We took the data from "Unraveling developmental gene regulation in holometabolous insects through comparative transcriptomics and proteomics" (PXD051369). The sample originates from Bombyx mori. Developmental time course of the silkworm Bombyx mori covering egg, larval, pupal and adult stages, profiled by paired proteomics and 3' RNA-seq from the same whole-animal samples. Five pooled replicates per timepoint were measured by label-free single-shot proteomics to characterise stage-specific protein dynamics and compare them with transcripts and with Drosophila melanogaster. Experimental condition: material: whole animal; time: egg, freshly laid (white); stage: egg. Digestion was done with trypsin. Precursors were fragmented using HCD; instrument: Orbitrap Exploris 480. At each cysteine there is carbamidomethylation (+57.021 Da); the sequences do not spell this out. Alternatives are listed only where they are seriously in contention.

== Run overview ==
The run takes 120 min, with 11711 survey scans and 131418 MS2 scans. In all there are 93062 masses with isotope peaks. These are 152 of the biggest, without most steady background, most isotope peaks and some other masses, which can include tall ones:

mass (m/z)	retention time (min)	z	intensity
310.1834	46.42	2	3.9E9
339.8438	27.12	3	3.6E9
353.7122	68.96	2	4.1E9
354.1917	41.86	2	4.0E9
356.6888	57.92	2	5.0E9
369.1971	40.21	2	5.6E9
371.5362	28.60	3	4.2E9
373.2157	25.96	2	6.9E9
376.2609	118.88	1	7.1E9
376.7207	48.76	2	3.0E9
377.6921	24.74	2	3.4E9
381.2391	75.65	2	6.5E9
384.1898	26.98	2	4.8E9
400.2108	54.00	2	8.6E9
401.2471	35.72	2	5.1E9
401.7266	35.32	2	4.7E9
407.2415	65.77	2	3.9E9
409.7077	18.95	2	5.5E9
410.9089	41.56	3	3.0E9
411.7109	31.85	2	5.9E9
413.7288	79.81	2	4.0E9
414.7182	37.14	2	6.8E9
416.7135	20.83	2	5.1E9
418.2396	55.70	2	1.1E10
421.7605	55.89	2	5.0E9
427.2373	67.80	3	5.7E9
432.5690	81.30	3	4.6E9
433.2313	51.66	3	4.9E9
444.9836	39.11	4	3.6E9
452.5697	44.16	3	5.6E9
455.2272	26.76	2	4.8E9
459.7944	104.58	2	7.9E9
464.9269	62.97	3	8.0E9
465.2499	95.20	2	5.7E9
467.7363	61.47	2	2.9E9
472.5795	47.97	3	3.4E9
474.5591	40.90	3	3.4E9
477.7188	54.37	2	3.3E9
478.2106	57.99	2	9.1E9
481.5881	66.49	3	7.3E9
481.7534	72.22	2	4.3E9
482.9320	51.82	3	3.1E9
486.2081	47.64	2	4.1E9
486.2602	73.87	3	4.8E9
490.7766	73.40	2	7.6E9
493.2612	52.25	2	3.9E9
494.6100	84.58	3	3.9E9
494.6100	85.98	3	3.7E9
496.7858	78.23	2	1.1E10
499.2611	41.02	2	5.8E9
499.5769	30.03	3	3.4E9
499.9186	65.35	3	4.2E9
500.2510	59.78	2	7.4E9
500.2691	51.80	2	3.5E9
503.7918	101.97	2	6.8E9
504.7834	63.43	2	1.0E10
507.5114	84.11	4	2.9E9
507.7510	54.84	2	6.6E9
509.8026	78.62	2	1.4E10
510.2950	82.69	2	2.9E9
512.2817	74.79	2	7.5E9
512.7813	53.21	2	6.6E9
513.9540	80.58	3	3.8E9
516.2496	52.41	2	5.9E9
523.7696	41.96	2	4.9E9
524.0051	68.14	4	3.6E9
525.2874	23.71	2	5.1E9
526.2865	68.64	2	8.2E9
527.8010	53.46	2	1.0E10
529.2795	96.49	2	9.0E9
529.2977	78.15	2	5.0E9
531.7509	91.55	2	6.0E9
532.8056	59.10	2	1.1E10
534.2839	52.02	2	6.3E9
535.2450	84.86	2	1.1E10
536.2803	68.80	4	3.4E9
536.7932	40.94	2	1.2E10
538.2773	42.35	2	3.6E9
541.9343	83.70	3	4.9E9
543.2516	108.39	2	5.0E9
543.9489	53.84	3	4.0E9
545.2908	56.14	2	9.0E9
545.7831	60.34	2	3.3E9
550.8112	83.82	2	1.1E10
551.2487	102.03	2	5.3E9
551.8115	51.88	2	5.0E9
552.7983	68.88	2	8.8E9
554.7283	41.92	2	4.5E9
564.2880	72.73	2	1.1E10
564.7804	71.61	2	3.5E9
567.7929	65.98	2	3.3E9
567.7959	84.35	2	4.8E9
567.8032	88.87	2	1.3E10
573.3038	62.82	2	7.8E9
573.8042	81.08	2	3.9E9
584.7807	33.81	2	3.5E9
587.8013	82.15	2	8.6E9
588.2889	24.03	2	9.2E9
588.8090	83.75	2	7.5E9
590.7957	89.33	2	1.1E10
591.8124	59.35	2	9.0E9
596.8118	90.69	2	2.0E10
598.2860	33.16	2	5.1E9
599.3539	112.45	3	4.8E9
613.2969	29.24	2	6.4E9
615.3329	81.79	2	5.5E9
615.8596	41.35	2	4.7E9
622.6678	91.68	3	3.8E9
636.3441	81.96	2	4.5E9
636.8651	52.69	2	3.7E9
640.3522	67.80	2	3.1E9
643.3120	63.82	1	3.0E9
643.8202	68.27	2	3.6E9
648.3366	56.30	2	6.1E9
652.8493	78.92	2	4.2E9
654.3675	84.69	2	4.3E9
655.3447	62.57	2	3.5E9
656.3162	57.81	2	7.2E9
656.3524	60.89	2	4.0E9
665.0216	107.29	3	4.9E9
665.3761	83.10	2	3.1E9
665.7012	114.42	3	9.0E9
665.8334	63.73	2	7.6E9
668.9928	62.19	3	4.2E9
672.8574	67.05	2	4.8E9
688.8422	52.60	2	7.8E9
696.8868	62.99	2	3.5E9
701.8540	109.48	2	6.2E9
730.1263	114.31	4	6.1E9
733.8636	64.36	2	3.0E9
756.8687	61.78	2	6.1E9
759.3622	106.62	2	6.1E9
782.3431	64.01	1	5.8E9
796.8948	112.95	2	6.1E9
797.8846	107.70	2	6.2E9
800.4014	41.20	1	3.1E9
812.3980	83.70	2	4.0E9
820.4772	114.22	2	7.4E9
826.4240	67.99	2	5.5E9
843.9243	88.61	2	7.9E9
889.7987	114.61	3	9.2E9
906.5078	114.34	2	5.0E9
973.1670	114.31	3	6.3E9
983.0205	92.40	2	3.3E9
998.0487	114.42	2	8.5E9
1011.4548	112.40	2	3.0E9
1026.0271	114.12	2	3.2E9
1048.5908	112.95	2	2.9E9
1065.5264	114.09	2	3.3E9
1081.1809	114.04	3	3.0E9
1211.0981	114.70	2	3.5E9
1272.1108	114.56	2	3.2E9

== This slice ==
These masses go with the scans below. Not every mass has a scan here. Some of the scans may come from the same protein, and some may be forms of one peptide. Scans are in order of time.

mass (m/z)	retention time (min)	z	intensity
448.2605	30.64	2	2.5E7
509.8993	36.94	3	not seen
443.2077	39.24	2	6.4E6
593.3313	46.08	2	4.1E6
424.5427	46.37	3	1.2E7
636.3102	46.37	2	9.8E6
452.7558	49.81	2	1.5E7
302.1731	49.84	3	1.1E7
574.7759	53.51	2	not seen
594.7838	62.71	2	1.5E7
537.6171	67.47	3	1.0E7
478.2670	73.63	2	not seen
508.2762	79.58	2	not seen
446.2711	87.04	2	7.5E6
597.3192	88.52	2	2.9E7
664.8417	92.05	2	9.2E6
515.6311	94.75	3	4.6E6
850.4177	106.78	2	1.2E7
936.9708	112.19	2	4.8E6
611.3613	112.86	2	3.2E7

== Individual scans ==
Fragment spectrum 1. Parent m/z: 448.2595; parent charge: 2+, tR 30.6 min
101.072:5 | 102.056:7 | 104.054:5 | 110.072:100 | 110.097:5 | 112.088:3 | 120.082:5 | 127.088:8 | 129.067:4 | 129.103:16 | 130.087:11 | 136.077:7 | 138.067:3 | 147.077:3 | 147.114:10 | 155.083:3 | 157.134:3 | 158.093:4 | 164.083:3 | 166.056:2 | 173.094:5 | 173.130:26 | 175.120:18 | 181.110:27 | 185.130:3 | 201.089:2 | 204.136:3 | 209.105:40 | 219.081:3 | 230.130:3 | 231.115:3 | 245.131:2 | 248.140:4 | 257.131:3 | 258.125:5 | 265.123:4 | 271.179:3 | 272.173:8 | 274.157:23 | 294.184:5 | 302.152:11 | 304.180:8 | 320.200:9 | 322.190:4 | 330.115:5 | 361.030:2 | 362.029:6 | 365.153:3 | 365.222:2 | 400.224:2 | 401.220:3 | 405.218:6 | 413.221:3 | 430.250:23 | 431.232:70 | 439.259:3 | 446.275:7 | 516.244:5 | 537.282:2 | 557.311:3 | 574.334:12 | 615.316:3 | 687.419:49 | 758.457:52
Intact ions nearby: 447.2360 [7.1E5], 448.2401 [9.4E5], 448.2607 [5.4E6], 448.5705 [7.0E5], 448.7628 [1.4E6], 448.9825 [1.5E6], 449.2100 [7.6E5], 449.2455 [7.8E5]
Potential peptides:
* HALQSALR	confident, 99%
From: 26S proteasome non-ATPase regulatory subunit 6 (101735567, A0A8R1WN58)
Annotation: 101.072: immonium Q, 110.072: immonium H, 112.088: immonium R-NH3, 157.134: int(AL-CO), 158.093: y1-NH3, 175.120: y1, 181.110: a2, 185.130: int(AL), 209.105: b2, 271.179: y2-NH3, 304.180: b3-H2O, 322.190: b3, 400.224: int(ALQS), 439.259: precursor-H2O 2+, 446.275: y4, 537.282: b5, 557.311: y5-NH3, 574.334: y5, 687.419: y6, 758.457: y7

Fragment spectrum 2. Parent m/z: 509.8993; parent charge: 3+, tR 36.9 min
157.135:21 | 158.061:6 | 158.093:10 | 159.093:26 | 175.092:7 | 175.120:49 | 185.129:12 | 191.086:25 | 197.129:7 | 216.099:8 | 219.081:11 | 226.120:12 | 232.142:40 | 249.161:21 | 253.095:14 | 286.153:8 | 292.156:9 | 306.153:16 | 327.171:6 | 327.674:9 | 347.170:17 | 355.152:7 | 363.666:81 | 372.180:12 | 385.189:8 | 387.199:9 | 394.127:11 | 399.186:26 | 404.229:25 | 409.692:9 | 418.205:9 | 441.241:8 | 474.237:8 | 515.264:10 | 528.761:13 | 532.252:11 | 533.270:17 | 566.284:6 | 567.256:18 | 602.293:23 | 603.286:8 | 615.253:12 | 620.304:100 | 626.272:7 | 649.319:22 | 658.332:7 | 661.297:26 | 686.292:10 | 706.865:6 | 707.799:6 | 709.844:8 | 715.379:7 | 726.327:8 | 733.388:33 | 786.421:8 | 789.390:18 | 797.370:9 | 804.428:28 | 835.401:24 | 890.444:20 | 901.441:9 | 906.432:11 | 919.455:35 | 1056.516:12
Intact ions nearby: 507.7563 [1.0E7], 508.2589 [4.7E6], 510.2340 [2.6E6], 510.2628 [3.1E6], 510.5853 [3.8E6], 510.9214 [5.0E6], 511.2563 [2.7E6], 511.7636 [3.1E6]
Potential peptides:
* LYDDMTKENQDR	confident, 99%
From: 26S proteasome non-ATPase regulatory subunit 6 (101735567, A0A8R1WN58)
Annotation: 158.093: y1-NH3, 175.120: y1, 249.161: a2, 418.205: y3, 532.252: y4, 626.272: y10 2+, 661.297: y5, 707.799: y11 2+, 789.390: y6, 890.444: y7

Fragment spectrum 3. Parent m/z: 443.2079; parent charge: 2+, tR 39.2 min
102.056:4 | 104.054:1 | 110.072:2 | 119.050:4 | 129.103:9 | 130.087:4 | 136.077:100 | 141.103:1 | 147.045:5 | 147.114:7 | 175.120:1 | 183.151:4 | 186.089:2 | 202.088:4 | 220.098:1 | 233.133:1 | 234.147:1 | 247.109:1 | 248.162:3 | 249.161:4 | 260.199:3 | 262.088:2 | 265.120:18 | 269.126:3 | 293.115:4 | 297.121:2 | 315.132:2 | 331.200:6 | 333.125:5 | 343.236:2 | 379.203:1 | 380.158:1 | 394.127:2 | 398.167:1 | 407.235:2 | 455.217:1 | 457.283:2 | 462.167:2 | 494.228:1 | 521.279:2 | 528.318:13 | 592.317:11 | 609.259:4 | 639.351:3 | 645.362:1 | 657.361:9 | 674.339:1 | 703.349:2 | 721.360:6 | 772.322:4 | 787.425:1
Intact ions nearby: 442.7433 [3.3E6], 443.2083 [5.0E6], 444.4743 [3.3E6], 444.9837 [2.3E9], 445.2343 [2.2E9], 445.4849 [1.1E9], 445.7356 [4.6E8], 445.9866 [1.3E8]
Potential peptides:
* LYDDMTK	confident, 99%
From: 26S proteasome non-ATPase regulatory subunit 6 (101735567, A0A8R1WN58)
Annotation: 104.054: immonium M, 129.103: y1-H2O, 130.087: y1-NH3, 136.077: immonium Y, 147.114: y1, 248.162: y2, 249.161: a2, 379.203: y3, 394.127: int(YDD), 494.228: y4, 609.259: y5, 772.322: y6

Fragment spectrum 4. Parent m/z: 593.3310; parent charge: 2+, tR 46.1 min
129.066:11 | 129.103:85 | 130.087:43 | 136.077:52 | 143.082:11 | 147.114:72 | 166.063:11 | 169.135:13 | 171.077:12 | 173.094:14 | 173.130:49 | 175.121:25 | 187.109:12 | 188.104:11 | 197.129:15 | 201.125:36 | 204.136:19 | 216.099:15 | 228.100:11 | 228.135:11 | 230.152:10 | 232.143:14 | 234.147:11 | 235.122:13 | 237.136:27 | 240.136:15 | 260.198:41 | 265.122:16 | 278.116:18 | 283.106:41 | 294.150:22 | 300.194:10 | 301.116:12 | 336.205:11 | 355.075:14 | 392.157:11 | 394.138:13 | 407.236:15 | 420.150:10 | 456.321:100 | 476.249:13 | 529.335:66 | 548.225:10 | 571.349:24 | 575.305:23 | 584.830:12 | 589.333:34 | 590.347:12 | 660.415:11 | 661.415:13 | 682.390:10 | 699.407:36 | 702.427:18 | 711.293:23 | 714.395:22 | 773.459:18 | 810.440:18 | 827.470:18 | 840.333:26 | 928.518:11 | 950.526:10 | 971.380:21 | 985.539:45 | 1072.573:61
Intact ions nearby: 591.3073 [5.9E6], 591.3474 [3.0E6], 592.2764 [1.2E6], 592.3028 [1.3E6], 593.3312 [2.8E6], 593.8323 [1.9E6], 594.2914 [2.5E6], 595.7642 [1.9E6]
Potential peptides:
* ISGTQQDPVLK	confident, 99%
From: Cytochrome c oxidase assembly factor 3 (A0A8R2G8V3)
Annotation: 129.103: y1-H2O, 130.087: y1-NH3, 147.114: y1, 173.130: a2, 201.125: b2, 230.152: a3, 240.136: b3-H2O, 260.198: y2, 456.321: y4, 571.349: y5, 699.407: y6, 810.440: y7-NH3, 827.470: y7, 928.518: y8, 985.539: y9, 1072.573: y10

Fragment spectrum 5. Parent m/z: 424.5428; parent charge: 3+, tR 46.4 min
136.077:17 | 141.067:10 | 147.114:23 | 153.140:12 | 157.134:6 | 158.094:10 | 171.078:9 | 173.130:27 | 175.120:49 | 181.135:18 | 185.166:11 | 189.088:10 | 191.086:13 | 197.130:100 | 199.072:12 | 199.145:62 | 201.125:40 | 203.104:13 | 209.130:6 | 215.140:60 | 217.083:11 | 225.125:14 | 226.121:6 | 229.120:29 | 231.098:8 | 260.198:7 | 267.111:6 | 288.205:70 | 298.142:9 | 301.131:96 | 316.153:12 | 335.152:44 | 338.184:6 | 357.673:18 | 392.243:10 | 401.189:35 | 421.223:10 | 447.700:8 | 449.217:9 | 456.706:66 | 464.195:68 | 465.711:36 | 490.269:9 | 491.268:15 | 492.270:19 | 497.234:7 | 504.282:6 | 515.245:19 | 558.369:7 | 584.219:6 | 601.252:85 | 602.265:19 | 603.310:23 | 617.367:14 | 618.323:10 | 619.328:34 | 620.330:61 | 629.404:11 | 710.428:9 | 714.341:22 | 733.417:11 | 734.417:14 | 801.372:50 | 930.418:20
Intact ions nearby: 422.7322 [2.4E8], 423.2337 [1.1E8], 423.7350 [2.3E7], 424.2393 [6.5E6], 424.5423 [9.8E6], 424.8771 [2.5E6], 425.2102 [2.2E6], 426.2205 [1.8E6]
Potential peptides:
* ELVESLHECR	confident, 99%
From: 26S proteasome non-ATPase regulatory subunit 6 (101735567, A0A8R1WN58)
Annotation: 158.094: y1-NH3, 173.130: int(SL-CO), 175.120: y1, 189.088: int(ES-CO), 199.072: int(ES-H2O), 201.125: int(SL), 215.140: a2, 217.083: int(ES), 225.125: b2-H2O, 229.120: int(VE), 267.111: int(HE), 298.142: int(VES-H2O), 301.131: y4 2+, 316.153: int(VES), 335.152: y2, 338.184: int(SLH), 357.673: y5 2+, 401.189: y6 2+, 456.706: y7-H2O 2+, 464.195: y3, 465.711: y7 2+, 515.245: y8 2+, 601.252: y4, 714.341: y5, 801.372: y6, 930.418: y7

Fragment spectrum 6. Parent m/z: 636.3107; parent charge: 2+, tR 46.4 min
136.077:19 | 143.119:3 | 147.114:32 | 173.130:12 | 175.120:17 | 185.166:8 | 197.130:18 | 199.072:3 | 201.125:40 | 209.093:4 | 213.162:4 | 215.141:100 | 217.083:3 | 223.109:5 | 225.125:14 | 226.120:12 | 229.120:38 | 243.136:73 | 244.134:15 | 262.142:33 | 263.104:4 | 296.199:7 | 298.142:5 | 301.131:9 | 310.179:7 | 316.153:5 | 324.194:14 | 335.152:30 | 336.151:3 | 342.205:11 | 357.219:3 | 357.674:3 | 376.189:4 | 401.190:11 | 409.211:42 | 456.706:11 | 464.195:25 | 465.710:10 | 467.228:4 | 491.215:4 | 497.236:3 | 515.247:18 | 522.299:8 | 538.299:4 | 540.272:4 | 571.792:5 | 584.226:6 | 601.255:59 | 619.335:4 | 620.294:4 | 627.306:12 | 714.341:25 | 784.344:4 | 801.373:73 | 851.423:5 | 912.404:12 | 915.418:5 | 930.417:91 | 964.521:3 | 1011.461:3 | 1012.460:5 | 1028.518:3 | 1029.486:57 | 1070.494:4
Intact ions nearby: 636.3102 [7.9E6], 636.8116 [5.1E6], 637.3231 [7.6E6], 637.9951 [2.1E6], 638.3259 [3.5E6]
The same neutral mass as scan 5, at another charge and at about the same time. The peaks in common include scan 5's y4, y5, y5 2+, y6, y6 2+, y7, y7 2+ and y8 2+.
Potential peptides:
* ELVESLHECR	confident, 99%
From: 26S proteasome non-ATPase regulatory subunit 6 (101735567, A0A8R1WN58)
Annotation: 173.130: int(SL-CO), 175.120: y1, 185.166: int(LV-CO), 199.072: int(ES-H2O), 201.125: int(SL), 213.162: int(LV), 215.141: a2, 217.083: int(ES), 225.125: b2-H2O, 229.120: int(VE), 243.136: b2, 298.142: int(VES-H2O), 316.153: int(VES), 324.194: b3-H2O, 335.152: y2, 342.205: b3, 357.674: y5 2+, 401.190: y6 2+, 456.706: y7-H2O 2+, 464.195: y3, 465.710: y7 2+, 467.228: int(ESLH), 515.247: y8 2+, 540.272: b5-H2O, 571.792: y9 2+, 584.226: y4-NH3, 601.255: y4, 627.306: precursor-H2O 2+, 714.341: y5, 784.344: y6-NH3, 801.373: y6, 912.404: y7-H2O, 930.417: y7, 1012.460: y8-NH3, 1029.486: y8

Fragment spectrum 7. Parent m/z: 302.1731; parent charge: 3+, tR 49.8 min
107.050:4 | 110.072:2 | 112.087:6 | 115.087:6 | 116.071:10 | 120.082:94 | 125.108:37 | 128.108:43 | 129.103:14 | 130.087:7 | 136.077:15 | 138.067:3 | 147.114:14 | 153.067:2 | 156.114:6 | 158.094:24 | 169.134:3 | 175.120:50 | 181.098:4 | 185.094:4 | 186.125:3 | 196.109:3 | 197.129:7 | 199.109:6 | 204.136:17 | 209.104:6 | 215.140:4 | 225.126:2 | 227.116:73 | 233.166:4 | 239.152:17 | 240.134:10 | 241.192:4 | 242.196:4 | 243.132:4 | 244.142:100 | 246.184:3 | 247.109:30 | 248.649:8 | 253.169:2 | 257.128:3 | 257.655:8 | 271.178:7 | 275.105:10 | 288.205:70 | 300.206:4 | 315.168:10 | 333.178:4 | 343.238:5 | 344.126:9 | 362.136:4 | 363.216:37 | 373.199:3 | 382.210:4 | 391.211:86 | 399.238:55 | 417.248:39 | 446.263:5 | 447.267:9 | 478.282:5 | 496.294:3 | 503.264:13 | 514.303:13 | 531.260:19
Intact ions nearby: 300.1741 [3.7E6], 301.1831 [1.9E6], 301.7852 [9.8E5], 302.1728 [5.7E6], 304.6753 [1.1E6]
Potential peptides:
* SRFPELR	confident, 99%
From: 26S proteasome non-ATPase regulatory subunit 6 (101735567, A0A8R1WN58)
Annotation: 112.087: immonium R-NH3, 120.082: immonium F, 158.094: y1-NH3, 175.120: y1, 196.109: b3 2+, 227.116: b2-NH3, 244.142: b2, 248.649: y4-H2O 2+, 257.655: y4 2+, 271.178: y2-NH3, 288.205: y2, 363.216: a3, 373.199: b3-H2O, 391.211: b3, 399.238: y3-H2O, 417.248: y3, 496.294: y4-H2O, 514.303: y4

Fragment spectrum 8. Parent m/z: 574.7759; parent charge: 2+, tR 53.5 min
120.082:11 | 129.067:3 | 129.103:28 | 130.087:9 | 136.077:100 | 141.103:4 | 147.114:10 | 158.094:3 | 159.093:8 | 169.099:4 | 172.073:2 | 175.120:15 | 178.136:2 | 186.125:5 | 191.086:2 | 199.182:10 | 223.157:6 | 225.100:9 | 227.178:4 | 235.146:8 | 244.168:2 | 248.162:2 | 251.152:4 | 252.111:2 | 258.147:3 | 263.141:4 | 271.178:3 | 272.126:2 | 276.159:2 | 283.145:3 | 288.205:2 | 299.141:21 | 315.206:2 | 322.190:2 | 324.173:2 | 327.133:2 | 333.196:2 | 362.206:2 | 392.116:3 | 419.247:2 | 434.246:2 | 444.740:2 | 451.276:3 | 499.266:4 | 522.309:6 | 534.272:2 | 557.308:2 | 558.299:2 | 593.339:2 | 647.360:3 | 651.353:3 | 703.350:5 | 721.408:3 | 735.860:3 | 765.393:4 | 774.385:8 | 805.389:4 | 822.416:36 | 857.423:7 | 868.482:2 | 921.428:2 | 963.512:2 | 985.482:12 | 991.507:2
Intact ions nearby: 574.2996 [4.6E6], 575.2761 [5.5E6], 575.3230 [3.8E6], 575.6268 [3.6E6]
Potential peptides:
* YYGNEAYLR	confident, 99%
From: Arrestin C-terminal-like domain-containing protein (A0A8R2ALU9)
Annotation: 136.077: immonium Y, 158.094: y1-NH3, 172.073: int(GN), 175.120: y1, 271.178: y2-NH3, 288.205: y2, 299.141: a2, 327.133: b2, 434.246: y3-NH3, 522.309: y4, 651.353: y5, 765.393: y6, 805.389: y7-NH3, 822.416: y7, 985.482: y8

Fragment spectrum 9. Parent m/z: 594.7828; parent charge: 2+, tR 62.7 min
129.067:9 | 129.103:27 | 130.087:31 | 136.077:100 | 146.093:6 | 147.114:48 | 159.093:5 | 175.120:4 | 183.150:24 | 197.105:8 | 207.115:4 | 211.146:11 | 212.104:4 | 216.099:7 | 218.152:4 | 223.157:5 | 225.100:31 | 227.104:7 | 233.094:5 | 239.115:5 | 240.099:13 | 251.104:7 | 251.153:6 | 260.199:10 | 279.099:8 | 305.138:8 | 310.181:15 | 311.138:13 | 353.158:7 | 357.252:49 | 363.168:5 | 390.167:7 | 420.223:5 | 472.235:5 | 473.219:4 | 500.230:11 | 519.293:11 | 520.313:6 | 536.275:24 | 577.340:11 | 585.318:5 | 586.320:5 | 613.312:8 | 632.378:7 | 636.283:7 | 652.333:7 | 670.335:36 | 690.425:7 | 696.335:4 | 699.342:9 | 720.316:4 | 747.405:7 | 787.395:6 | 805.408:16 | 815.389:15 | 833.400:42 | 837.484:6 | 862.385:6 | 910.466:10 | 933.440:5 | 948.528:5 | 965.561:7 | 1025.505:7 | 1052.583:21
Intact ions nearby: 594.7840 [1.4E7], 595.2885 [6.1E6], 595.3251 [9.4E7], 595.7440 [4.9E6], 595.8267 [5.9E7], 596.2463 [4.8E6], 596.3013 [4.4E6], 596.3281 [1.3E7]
Potential peptides:
* YDYDIVSGTR	confident, 99%
From: Dolichol-phosphate mannosyltransferase subunit 1 (733008, Q1HPN8)
Annotation: 136.077: immonium Y, 175.120: y1, 251.104: a2, 279.099: b2, 420.223: y4, 519.293: y5, 632.378: y6, 747.405: y7, 910.466: y8, 1025.505: y9
Apparently also in the isolation window: HSQFIGYPIK/2 at m/z 595.33, with 147.114: y1, 225.100: b2, 260.199: y2, 353.158: b3, 357.252: y3, 500.230: b4, 520.313: y4, 577.340: y5, 613.312: b5, 670.335: b6, 690.425: y6, 833.400: b7, 1052.583: y9

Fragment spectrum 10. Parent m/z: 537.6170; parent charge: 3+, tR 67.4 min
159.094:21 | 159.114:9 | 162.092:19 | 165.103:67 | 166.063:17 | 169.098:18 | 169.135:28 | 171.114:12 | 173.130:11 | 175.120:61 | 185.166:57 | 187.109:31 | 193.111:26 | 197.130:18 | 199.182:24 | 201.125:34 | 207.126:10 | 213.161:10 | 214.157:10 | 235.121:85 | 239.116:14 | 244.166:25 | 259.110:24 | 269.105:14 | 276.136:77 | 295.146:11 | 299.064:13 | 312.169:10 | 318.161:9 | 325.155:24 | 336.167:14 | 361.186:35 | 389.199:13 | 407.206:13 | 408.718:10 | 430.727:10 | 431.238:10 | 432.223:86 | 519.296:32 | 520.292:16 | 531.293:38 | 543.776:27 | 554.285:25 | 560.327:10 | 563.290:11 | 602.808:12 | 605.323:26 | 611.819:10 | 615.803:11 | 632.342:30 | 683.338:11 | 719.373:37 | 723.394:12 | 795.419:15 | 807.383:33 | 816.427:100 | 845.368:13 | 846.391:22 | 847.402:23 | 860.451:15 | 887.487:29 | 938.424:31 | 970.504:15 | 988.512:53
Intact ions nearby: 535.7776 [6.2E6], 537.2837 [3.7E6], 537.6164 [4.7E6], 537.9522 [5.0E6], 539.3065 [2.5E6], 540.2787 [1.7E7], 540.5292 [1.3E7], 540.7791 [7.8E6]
Potential peptides:
* FQIPHTAPSTVAGER	confident, 99%
From: Arrestin C-terminal-like domain-containing protein (A0A8R2ALU9)
Annotation: 169.098: int(AP), 171.114: int(VA), 173.130: int(TV-CO), 175.120: y1, 201.125: int(TV), 207.126: int(PH-CO), 235.121: int(PH), 239.116: int(HT), 259.110: b2-NH3, 276.136: b2, 312.169: b5 2+, 336.167: int(PHT), 361.186: y3, 407.206: int(PHTA), 408.718: y8 2+, 432.223: y4, 531.293: y5, 554.285: y11-H2O 2+, 563.290: y11 2+, 602.808: y12-H2O 2+, 605.323: b5-H2O, 611.819: y12 2+, 632.342: y6, 719.373: y7, 795.419: b7, 816.427: y8, 970.504: y10-H2O, 988.512: y10

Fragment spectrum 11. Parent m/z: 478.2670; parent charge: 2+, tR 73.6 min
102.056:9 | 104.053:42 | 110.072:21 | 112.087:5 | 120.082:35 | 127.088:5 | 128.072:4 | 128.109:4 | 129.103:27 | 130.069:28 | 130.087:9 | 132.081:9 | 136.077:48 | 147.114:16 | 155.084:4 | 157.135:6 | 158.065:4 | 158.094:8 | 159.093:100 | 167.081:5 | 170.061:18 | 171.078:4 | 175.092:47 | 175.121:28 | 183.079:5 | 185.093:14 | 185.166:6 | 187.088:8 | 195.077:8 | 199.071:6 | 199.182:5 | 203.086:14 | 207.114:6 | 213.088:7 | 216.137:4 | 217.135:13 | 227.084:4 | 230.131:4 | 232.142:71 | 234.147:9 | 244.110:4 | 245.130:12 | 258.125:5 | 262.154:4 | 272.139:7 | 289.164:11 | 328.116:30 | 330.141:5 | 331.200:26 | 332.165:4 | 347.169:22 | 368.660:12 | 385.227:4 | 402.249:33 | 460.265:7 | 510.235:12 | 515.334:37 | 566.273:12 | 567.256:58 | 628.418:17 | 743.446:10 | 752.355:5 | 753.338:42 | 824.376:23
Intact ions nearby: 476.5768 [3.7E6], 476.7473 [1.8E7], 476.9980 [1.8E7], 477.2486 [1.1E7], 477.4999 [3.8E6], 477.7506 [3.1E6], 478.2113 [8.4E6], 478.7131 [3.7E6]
Potential peptides:
* [Delta:H(2)C(2)]-EGDLLLNR	fairly confident, 85%
From: 26S proteasome non-ATPase regulatory subunit 6 (101735567, A0A8R1WN58)
Annotation: 102.056: immonium E, 112.087: immonium R-NH3, 128.072: a1, 158.094: y1-NH3, 175.121: y1, 185.093: a2, 195.077: b2-H2O, 213.088: b2, 272.139: y2-NH3, 289.164: y2, 328.116: b3, 402.249: y3, 515.334: y4, 628.418: y5, 743.446: y6

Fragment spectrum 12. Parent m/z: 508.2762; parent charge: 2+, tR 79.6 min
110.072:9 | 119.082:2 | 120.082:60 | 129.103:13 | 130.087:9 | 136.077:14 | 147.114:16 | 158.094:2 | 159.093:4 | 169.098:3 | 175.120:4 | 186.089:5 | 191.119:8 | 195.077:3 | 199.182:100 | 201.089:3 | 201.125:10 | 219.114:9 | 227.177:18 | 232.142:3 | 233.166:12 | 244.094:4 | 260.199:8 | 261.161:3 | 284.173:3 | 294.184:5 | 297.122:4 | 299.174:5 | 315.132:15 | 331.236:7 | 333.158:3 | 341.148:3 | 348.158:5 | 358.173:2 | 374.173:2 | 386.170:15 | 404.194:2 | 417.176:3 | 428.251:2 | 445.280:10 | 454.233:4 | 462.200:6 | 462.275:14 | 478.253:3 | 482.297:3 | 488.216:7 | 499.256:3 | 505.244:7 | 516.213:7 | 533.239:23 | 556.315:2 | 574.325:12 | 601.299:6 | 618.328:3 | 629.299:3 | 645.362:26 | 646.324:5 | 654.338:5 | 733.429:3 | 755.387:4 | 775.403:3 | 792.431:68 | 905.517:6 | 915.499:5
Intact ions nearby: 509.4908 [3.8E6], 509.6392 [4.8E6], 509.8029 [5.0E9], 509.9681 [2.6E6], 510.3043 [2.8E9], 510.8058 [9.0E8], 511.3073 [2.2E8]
Potential peptides: unassigned

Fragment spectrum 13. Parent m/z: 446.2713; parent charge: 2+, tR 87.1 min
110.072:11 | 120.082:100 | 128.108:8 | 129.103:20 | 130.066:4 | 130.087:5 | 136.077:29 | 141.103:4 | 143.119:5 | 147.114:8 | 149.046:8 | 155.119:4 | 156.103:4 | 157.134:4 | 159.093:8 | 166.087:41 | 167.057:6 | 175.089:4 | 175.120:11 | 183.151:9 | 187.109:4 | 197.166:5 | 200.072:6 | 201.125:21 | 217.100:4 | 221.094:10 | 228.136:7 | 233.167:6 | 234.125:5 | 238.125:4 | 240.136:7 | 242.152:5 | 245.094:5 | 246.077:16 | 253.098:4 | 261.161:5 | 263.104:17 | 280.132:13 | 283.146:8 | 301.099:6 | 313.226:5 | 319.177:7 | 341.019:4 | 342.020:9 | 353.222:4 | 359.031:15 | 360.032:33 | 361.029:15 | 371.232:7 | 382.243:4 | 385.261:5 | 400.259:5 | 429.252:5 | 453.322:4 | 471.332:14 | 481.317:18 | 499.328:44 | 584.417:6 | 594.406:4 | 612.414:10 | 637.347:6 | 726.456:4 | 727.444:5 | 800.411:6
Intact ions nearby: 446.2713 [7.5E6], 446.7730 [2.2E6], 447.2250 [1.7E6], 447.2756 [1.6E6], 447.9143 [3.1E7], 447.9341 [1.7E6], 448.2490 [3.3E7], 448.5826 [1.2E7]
Potential peptides:
* KLASVINF	confident, 99%
From: 26S proteasome non-ATPase regulatory subunit 6 (101735567, A0A8R1WN58)
Annotation: 120.082: immonium F, 166.087: y1, 263.104: y2-NH3, 280.132: y2, 313.226: b3, 371.232: int(LASV), 400.259: b4, 471.332: a5, 481.317: b5-H2O, 499.328: b5, 584.417: a6, 594.406: b6-H2O, 612.414: b6, 726.456: b7

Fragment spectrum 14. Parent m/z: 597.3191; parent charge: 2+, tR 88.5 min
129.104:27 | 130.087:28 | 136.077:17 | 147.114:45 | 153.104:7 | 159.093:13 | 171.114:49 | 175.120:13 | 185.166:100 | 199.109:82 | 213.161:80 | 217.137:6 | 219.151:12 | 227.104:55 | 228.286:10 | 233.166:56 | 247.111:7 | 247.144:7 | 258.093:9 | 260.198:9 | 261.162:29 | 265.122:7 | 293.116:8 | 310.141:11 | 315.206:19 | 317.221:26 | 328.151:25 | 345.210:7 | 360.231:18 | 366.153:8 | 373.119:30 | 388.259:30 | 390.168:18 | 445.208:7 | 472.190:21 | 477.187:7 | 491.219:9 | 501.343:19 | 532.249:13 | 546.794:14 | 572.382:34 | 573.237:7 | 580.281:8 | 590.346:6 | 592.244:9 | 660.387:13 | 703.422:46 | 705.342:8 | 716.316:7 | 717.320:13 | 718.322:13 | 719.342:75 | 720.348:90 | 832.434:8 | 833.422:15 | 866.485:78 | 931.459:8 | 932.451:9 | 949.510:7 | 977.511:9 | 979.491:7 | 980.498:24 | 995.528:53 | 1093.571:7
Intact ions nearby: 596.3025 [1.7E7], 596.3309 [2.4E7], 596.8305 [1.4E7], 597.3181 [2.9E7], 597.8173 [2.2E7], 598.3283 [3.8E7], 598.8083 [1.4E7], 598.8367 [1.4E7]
Potential peptides:
* TPEYMALAGIK	confident, 99%
From: 26S proteasome non-ATPase regulatory subunit 6 (101735567, A0A8R1WN58)
Annotation: 129.104: y1-H2O, 130.087: y1-NH3, 136.077: immonium Y, 147.114: y1, 171.114: a2, 199.109: b2, 260.198: y2, 310.141: b3-H2O, 317.221: y3, 328.151: b3, 366.153: int(YMA), 388.259: y4, 390.168: int(PEY), 491.219: b4, 501.343: y5, 546.794: y10 2+, 572.382: y6, 592.244: int(PEYMA), 703.422: y7, 866.485: y8, 977.511: y9-H2O, 995.528: y9

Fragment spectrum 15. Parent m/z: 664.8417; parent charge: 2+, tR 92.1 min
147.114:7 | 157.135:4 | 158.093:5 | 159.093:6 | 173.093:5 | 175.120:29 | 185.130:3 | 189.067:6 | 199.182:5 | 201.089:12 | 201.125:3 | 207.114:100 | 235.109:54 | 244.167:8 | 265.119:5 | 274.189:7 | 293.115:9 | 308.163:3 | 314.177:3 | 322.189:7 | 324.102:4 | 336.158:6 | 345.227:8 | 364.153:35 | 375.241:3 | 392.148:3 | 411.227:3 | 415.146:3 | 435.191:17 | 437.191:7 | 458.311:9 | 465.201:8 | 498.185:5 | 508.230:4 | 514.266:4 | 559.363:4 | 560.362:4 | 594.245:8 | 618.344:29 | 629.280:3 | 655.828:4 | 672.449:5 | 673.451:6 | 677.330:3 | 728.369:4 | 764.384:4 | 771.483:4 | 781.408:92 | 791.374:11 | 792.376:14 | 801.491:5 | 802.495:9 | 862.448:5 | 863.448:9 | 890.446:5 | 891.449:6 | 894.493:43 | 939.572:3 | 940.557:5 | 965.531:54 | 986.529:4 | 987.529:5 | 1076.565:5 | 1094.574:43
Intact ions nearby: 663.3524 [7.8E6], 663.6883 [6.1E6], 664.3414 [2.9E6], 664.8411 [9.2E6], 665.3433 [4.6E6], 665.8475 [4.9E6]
Potential peptides:
* AYEAIYCLAVR	confident, 99%
From: 26S proteasome non-ATPase regulatory subunit 6 (101735567, A0A8R1WN58)
Annotation: 157.135: int(AI-CO), 158.093: y1-NH3, 173.093: int(EA-CO), 175.120: y1, 185.130: int(AI), 201.089: int(EA), 207.114: a2, 235.109: b2, 265.119: int(YE-CO), 274.189: y2, 293.115: int(YE), 324.102: int(YC), 336.158: a3, 345.227: y3, 364.153: b3, 435.191: b4, 437.191: int(IYC), 458.311: y4, 508.230: int(AIYC), 618.344: y5, 764.384: y6-NH3, 781.408: y6, 894.493: y7, 965.531: y8, 1076.565: y9-H2O, 1094.574: y9
Apparently also in the isolation window: RIEDYNVLPSDDTILPK/3 at m/z 663.35, with 147.114: y1, 244.167: y2, 514.266: b4, 677.330: b5, 791.374: b6, 890.446: b7

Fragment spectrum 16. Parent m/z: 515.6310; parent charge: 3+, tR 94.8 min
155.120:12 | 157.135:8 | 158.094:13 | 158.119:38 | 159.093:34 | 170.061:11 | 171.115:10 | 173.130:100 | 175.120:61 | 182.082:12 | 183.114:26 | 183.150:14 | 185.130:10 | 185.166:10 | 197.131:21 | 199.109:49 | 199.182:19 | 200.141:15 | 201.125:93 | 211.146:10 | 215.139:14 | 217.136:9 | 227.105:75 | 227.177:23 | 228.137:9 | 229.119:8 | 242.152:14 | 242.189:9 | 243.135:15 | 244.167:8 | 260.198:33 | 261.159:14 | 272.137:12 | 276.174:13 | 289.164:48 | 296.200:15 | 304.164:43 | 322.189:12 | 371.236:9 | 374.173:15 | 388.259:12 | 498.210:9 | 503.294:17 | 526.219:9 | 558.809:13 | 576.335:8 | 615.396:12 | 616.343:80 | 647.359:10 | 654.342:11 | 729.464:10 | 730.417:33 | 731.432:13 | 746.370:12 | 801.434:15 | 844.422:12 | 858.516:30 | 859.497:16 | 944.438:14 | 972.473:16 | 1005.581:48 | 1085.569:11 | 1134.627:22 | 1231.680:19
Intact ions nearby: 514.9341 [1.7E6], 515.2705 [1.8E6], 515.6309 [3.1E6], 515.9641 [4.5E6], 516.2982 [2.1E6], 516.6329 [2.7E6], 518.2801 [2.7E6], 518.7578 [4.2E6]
Potential peptides:
* LSLPEFKDNIQLK	confident, 99%
From: 26S proteasome non-ATPase regulatory subunit 6 (101735567, A0A8R1WN58)
Annotation: 173.130: a2, 183.114: b2-H2O, 201.125: b2, 242.189: y2-H2O, 260.198: y2, 296.200: b3-H2O, 371.236: y3-NH3, 374.173: int(PEF), 388.259: y3, 503.294: y8 2+, 558.809: y9-H2O 2+, 616.343: y10 2+, 730.417: y6, 858.516: y7, 1005.581: y8, 1134.627: y9, 1231.680: y10

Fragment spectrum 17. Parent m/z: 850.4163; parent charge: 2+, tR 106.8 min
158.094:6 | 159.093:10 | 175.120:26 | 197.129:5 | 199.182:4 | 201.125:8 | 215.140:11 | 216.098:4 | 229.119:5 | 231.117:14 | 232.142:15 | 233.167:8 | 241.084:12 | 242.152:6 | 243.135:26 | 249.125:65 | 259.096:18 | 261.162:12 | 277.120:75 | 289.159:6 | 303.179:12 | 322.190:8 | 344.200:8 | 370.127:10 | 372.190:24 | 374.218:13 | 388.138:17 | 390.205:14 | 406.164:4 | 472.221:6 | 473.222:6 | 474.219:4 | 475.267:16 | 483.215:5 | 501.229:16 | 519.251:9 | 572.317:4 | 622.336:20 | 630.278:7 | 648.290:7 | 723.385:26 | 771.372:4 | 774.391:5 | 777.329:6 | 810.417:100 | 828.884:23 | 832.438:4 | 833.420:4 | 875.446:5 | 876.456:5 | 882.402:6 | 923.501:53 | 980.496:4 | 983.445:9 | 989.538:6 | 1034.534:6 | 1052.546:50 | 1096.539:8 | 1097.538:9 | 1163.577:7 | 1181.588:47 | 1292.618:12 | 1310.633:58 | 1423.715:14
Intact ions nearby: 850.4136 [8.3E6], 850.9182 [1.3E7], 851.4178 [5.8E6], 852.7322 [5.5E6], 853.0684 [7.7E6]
Potential peptides:
* EFIEEEISTFTAAGR	confident, 99%
From: 26S proteasome non-ATPase regulatory subunit 6 (101735567, A0A8R1WN58)
Annotation: 158.094: y1-NH3, 175.120: y1, 201.125: int(IS), 215.140: int(IE-CO), 232.142: y2, 233.167: int(FI-CO), 241.084: int(EE-H2O), 243.135: int(IE), 249.125: a2, 259.096: int(EE), 261.162: int(FI), 277.120: b2, 303.179: y3, 370.127: int(EEE-H2O), 374.218: y4, 388.138: int(EEE), 390.205: b3, 475.267: y5, 519.251: b4, 622.336: y6, 630.278: b5-H2O, 648.290: b5, 723.385: y7, 777.329: b6, 810.417: y8, 923.501: y9, 1034.534: y10-H2O, 1052.546: y10, 1163.577: y11-H2O, 1181.588: y11, 1292.618: y12-H2O, 1310.633: y12, 1423.715: y13

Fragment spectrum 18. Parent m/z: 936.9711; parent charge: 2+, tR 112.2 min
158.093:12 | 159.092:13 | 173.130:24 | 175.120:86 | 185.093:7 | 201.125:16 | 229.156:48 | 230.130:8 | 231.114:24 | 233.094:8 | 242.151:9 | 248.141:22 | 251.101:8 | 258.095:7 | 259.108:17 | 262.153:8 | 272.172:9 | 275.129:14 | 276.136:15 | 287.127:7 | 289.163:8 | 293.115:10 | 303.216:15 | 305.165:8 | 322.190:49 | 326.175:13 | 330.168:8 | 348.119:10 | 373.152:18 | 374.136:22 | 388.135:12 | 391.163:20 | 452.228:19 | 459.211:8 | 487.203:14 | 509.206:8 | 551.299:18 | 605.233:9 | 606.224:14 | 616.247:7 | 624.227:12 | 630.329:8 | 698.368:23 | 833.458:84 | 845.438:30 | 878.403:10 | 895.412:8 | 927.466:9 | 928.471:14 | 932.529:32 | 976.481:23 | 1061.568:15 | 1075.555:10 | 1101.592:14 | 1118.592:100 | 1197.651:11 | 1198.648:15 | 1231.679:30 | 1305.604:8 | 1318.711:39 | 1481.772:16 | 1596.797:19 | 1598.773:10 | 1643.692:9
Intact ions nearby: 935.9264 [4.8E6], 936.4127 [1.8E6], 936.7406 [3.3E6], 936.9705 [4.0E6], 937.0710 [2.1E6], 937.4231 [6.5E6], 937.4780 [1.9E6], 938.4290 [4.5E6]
Potential peptides:
* QFDYSIGEVPISFVDR as its M+1 isotope	confident, 99%
From: Dolichol-phosphate mannosyltransferase subunit 1 (733008, Q1HPN8)
Annotation: 158.093: y1-NH3, 173.130: int(SI-CO), 175.120: y1, 201.125: int(SI), 248.141: a2, 259.108: b2-NH3, 276.136: b2, 326.175: int(EVP), 373.152: b3-H2O, 374.136: b3-NH3, 391.163: b3, 833.458: y7, 927.466: precursor-H2O 2+, 932.529: y8, 1061.568: y9, 1118.592: y10, 1231.679: y11, 1318.711: y12, 1481.772: y13, 1596.797: y14

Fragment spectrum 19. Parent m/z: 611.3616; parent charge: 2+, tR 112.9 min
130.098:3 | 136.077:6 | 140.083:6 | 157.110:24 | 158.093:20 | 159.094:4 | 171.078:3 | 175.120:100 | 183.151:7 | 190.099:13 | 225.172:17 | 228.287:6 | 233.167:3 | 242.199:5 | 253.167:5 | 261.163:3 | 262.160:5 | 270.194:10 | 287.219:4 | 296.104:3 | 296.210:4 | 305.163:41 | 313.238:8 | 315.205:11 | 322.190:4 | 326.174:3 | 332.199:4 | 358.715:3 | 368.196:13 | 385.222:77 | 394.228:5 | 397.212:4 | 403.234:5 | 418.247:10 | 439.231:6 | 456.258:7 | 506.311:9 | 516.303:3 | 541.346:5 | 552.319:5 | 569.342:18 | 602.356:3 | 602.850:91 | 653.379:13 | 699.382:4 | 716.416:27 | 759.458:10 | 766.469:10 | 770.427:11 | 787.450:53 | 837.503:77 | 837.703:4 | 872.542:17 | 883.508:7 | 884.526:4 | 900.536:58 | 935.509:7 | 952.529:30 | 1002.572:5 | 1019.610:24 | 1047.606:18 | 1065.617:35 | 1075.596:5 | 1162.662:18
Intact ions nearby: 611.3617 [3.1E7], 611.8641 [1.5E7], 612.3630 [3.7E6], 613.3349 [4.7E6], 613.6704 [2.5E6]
Potential peptides:
* RLDAIFALFR	confident, 99%
From: 26S proteasome non-ATPase regulatory subunit 6 (101735567, A0A8R1WN58)
Annotation: 157.110: y1-H2O, 158.093: y1-NH3, 175.120: y1, 233.167: int(IF-CO), 242.199: a2, 253.167: b2-NH3, 261.163: int(IF), 270.194: b2, 305.163: y2-NH3, 322.190: y2, 332.199: int(AIF), 368.196: b3-NH3, 385.222: b3, 394.228: b7 2+, 403.234: int(AIFA), 418.247: y3-NH3, 439.231: b4-NH3, 456.258: b4, 506.311: y4, 541.346: a5, 552.319: b5-NH3, 569.342: b5, 602.356: precursor-H2O 2+, 602.850: precursor-NH3 2+, 653.379: y5, 699.382: b6-NH3, 716.416: b6, 759.458: a7, 766.469: y6, 770.427: b7-NH3, 787.450: b7, 837.503: y7, 872.542: a8, 883.508: b8-NH3, 900.536: b8, 935.509: y8-NH3, 952.529: y8, 1019.610: a9, 1047.606: b9, 1065.617: y9

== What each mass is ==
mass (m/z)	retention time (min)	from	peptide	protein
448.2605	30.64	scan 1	HALQSALR	26S proteasome non-ATPase regulatory subunit 6 (A0A8R1WN58)
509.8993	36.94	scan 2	LYDDMTKENQDR	26S proteasome non-ATPase regulatory subunit 6 (A0A8R1WN58)
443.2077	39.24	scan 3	LYDDMTK	26S proteasome non-ATPase regulatory subunit 6 (A0A8R1WN58)
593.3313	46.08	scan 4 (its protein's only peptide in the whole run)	ISGTQQDPVLK	Cytochrome c oxidase assembly factor 3 (A0A8R2G8V3) (rests on one peptide)
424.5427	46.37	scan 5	ELVESLHECR	26S proteasome non-ATPase regulatory subunit 6 (A0A8R1WN58)
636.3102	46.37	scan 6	ELVESLHECR	26S proteasome non-ATPase regulatory subunit 6 (A0A8R1WN58)
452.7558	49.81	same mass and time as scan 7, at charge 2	SRFPELR	26S proteasome non-ATPase regulatory subunit 6 (A0A8R1WN58)
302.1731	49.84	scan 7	SRFPELR	26S proteasome non-ATPase regulatory subunit 6 (A0A8R1WN58)
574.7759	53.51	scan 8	YYGNEAYLR	Arrestin C-terminal-like domain-containing protein (A0A8R2ALU9)
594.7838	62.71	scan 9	YDYDIVSGTR	Dolichol-phosphate mannosyltransferase subunit 1 (Q1HPN8)
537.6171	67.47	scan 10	FQIPHTAPSTVAGER	Arrestin C-terminal-like domain-containing protein (A0A8R2ALU9)
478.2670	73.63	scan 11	[Delta:H(2)C(2)]-EGDLLLNR	26S proteasome non-ATPase regulatory subunit 6 (A0A8R1WN58)
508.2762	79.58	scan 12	unlabelled	-
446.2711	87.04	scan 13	KLASVINF	26S proteasome non-ATPase regulatory subunit 6 (A0A8R1WN58)
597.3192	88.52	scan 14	TPEYMALAGIK	26S proteasome non-ATPase regulatory subunit 6 (A0A8R1WN58)
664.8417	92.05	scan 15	AYEAIYCLAVR	26S proteasome non-ATPase regulatory subunit 6 (A0A8R1WN58)
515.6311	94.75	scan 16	LSLPEFKDNIQLK	26S proteasome non-ATPase regulatory subunit 6 (A0A8R1WN58)
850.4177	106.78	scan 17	EFIEEEISTFTAAGR	26S proteasome non-ATPase regulatory subunit 6 (A0A8R1WN58)
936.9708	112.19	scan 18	QFDYSIGEVPISFVDR as its M+1 isotope	Dolichol-phosphate mannosyltransferase subunit 1 (Q1HPN8)
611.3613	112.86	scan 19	RLDAIFALFR	26S proteasome non-ATPase regulatory subunit 6 (A0A8R1WN58)

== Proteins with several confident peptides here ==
- Scans 1, 2, 3, 5, 6, 7, 11, 13, 14, 15, 16, 17 and 19: 12 peptides of 26S proteasome non-ATPase regulatory subunit 6 (101735567, A0A8R1WN58). These scans cover residues 9-19, 22-34, 65-76, 124-133, 170-180, 222-229, 240-256, 317-331, 365-372 and 375-382 of its 382 residues.
- Scans 8 and 10: 2 peptides of Arrestin C-terminal-like domain-containing protein (A0A8R2ALU9). These scans cover residues 73-81 and 106-120 of its 470 residues.
- Scans 9 and 18: 2 peptides of Dolichol-phosphate mannosyltransferase subunit 1 (733008, Q1HPN8). These scans cover residues 124-133 and 205-220 of its 246 residues.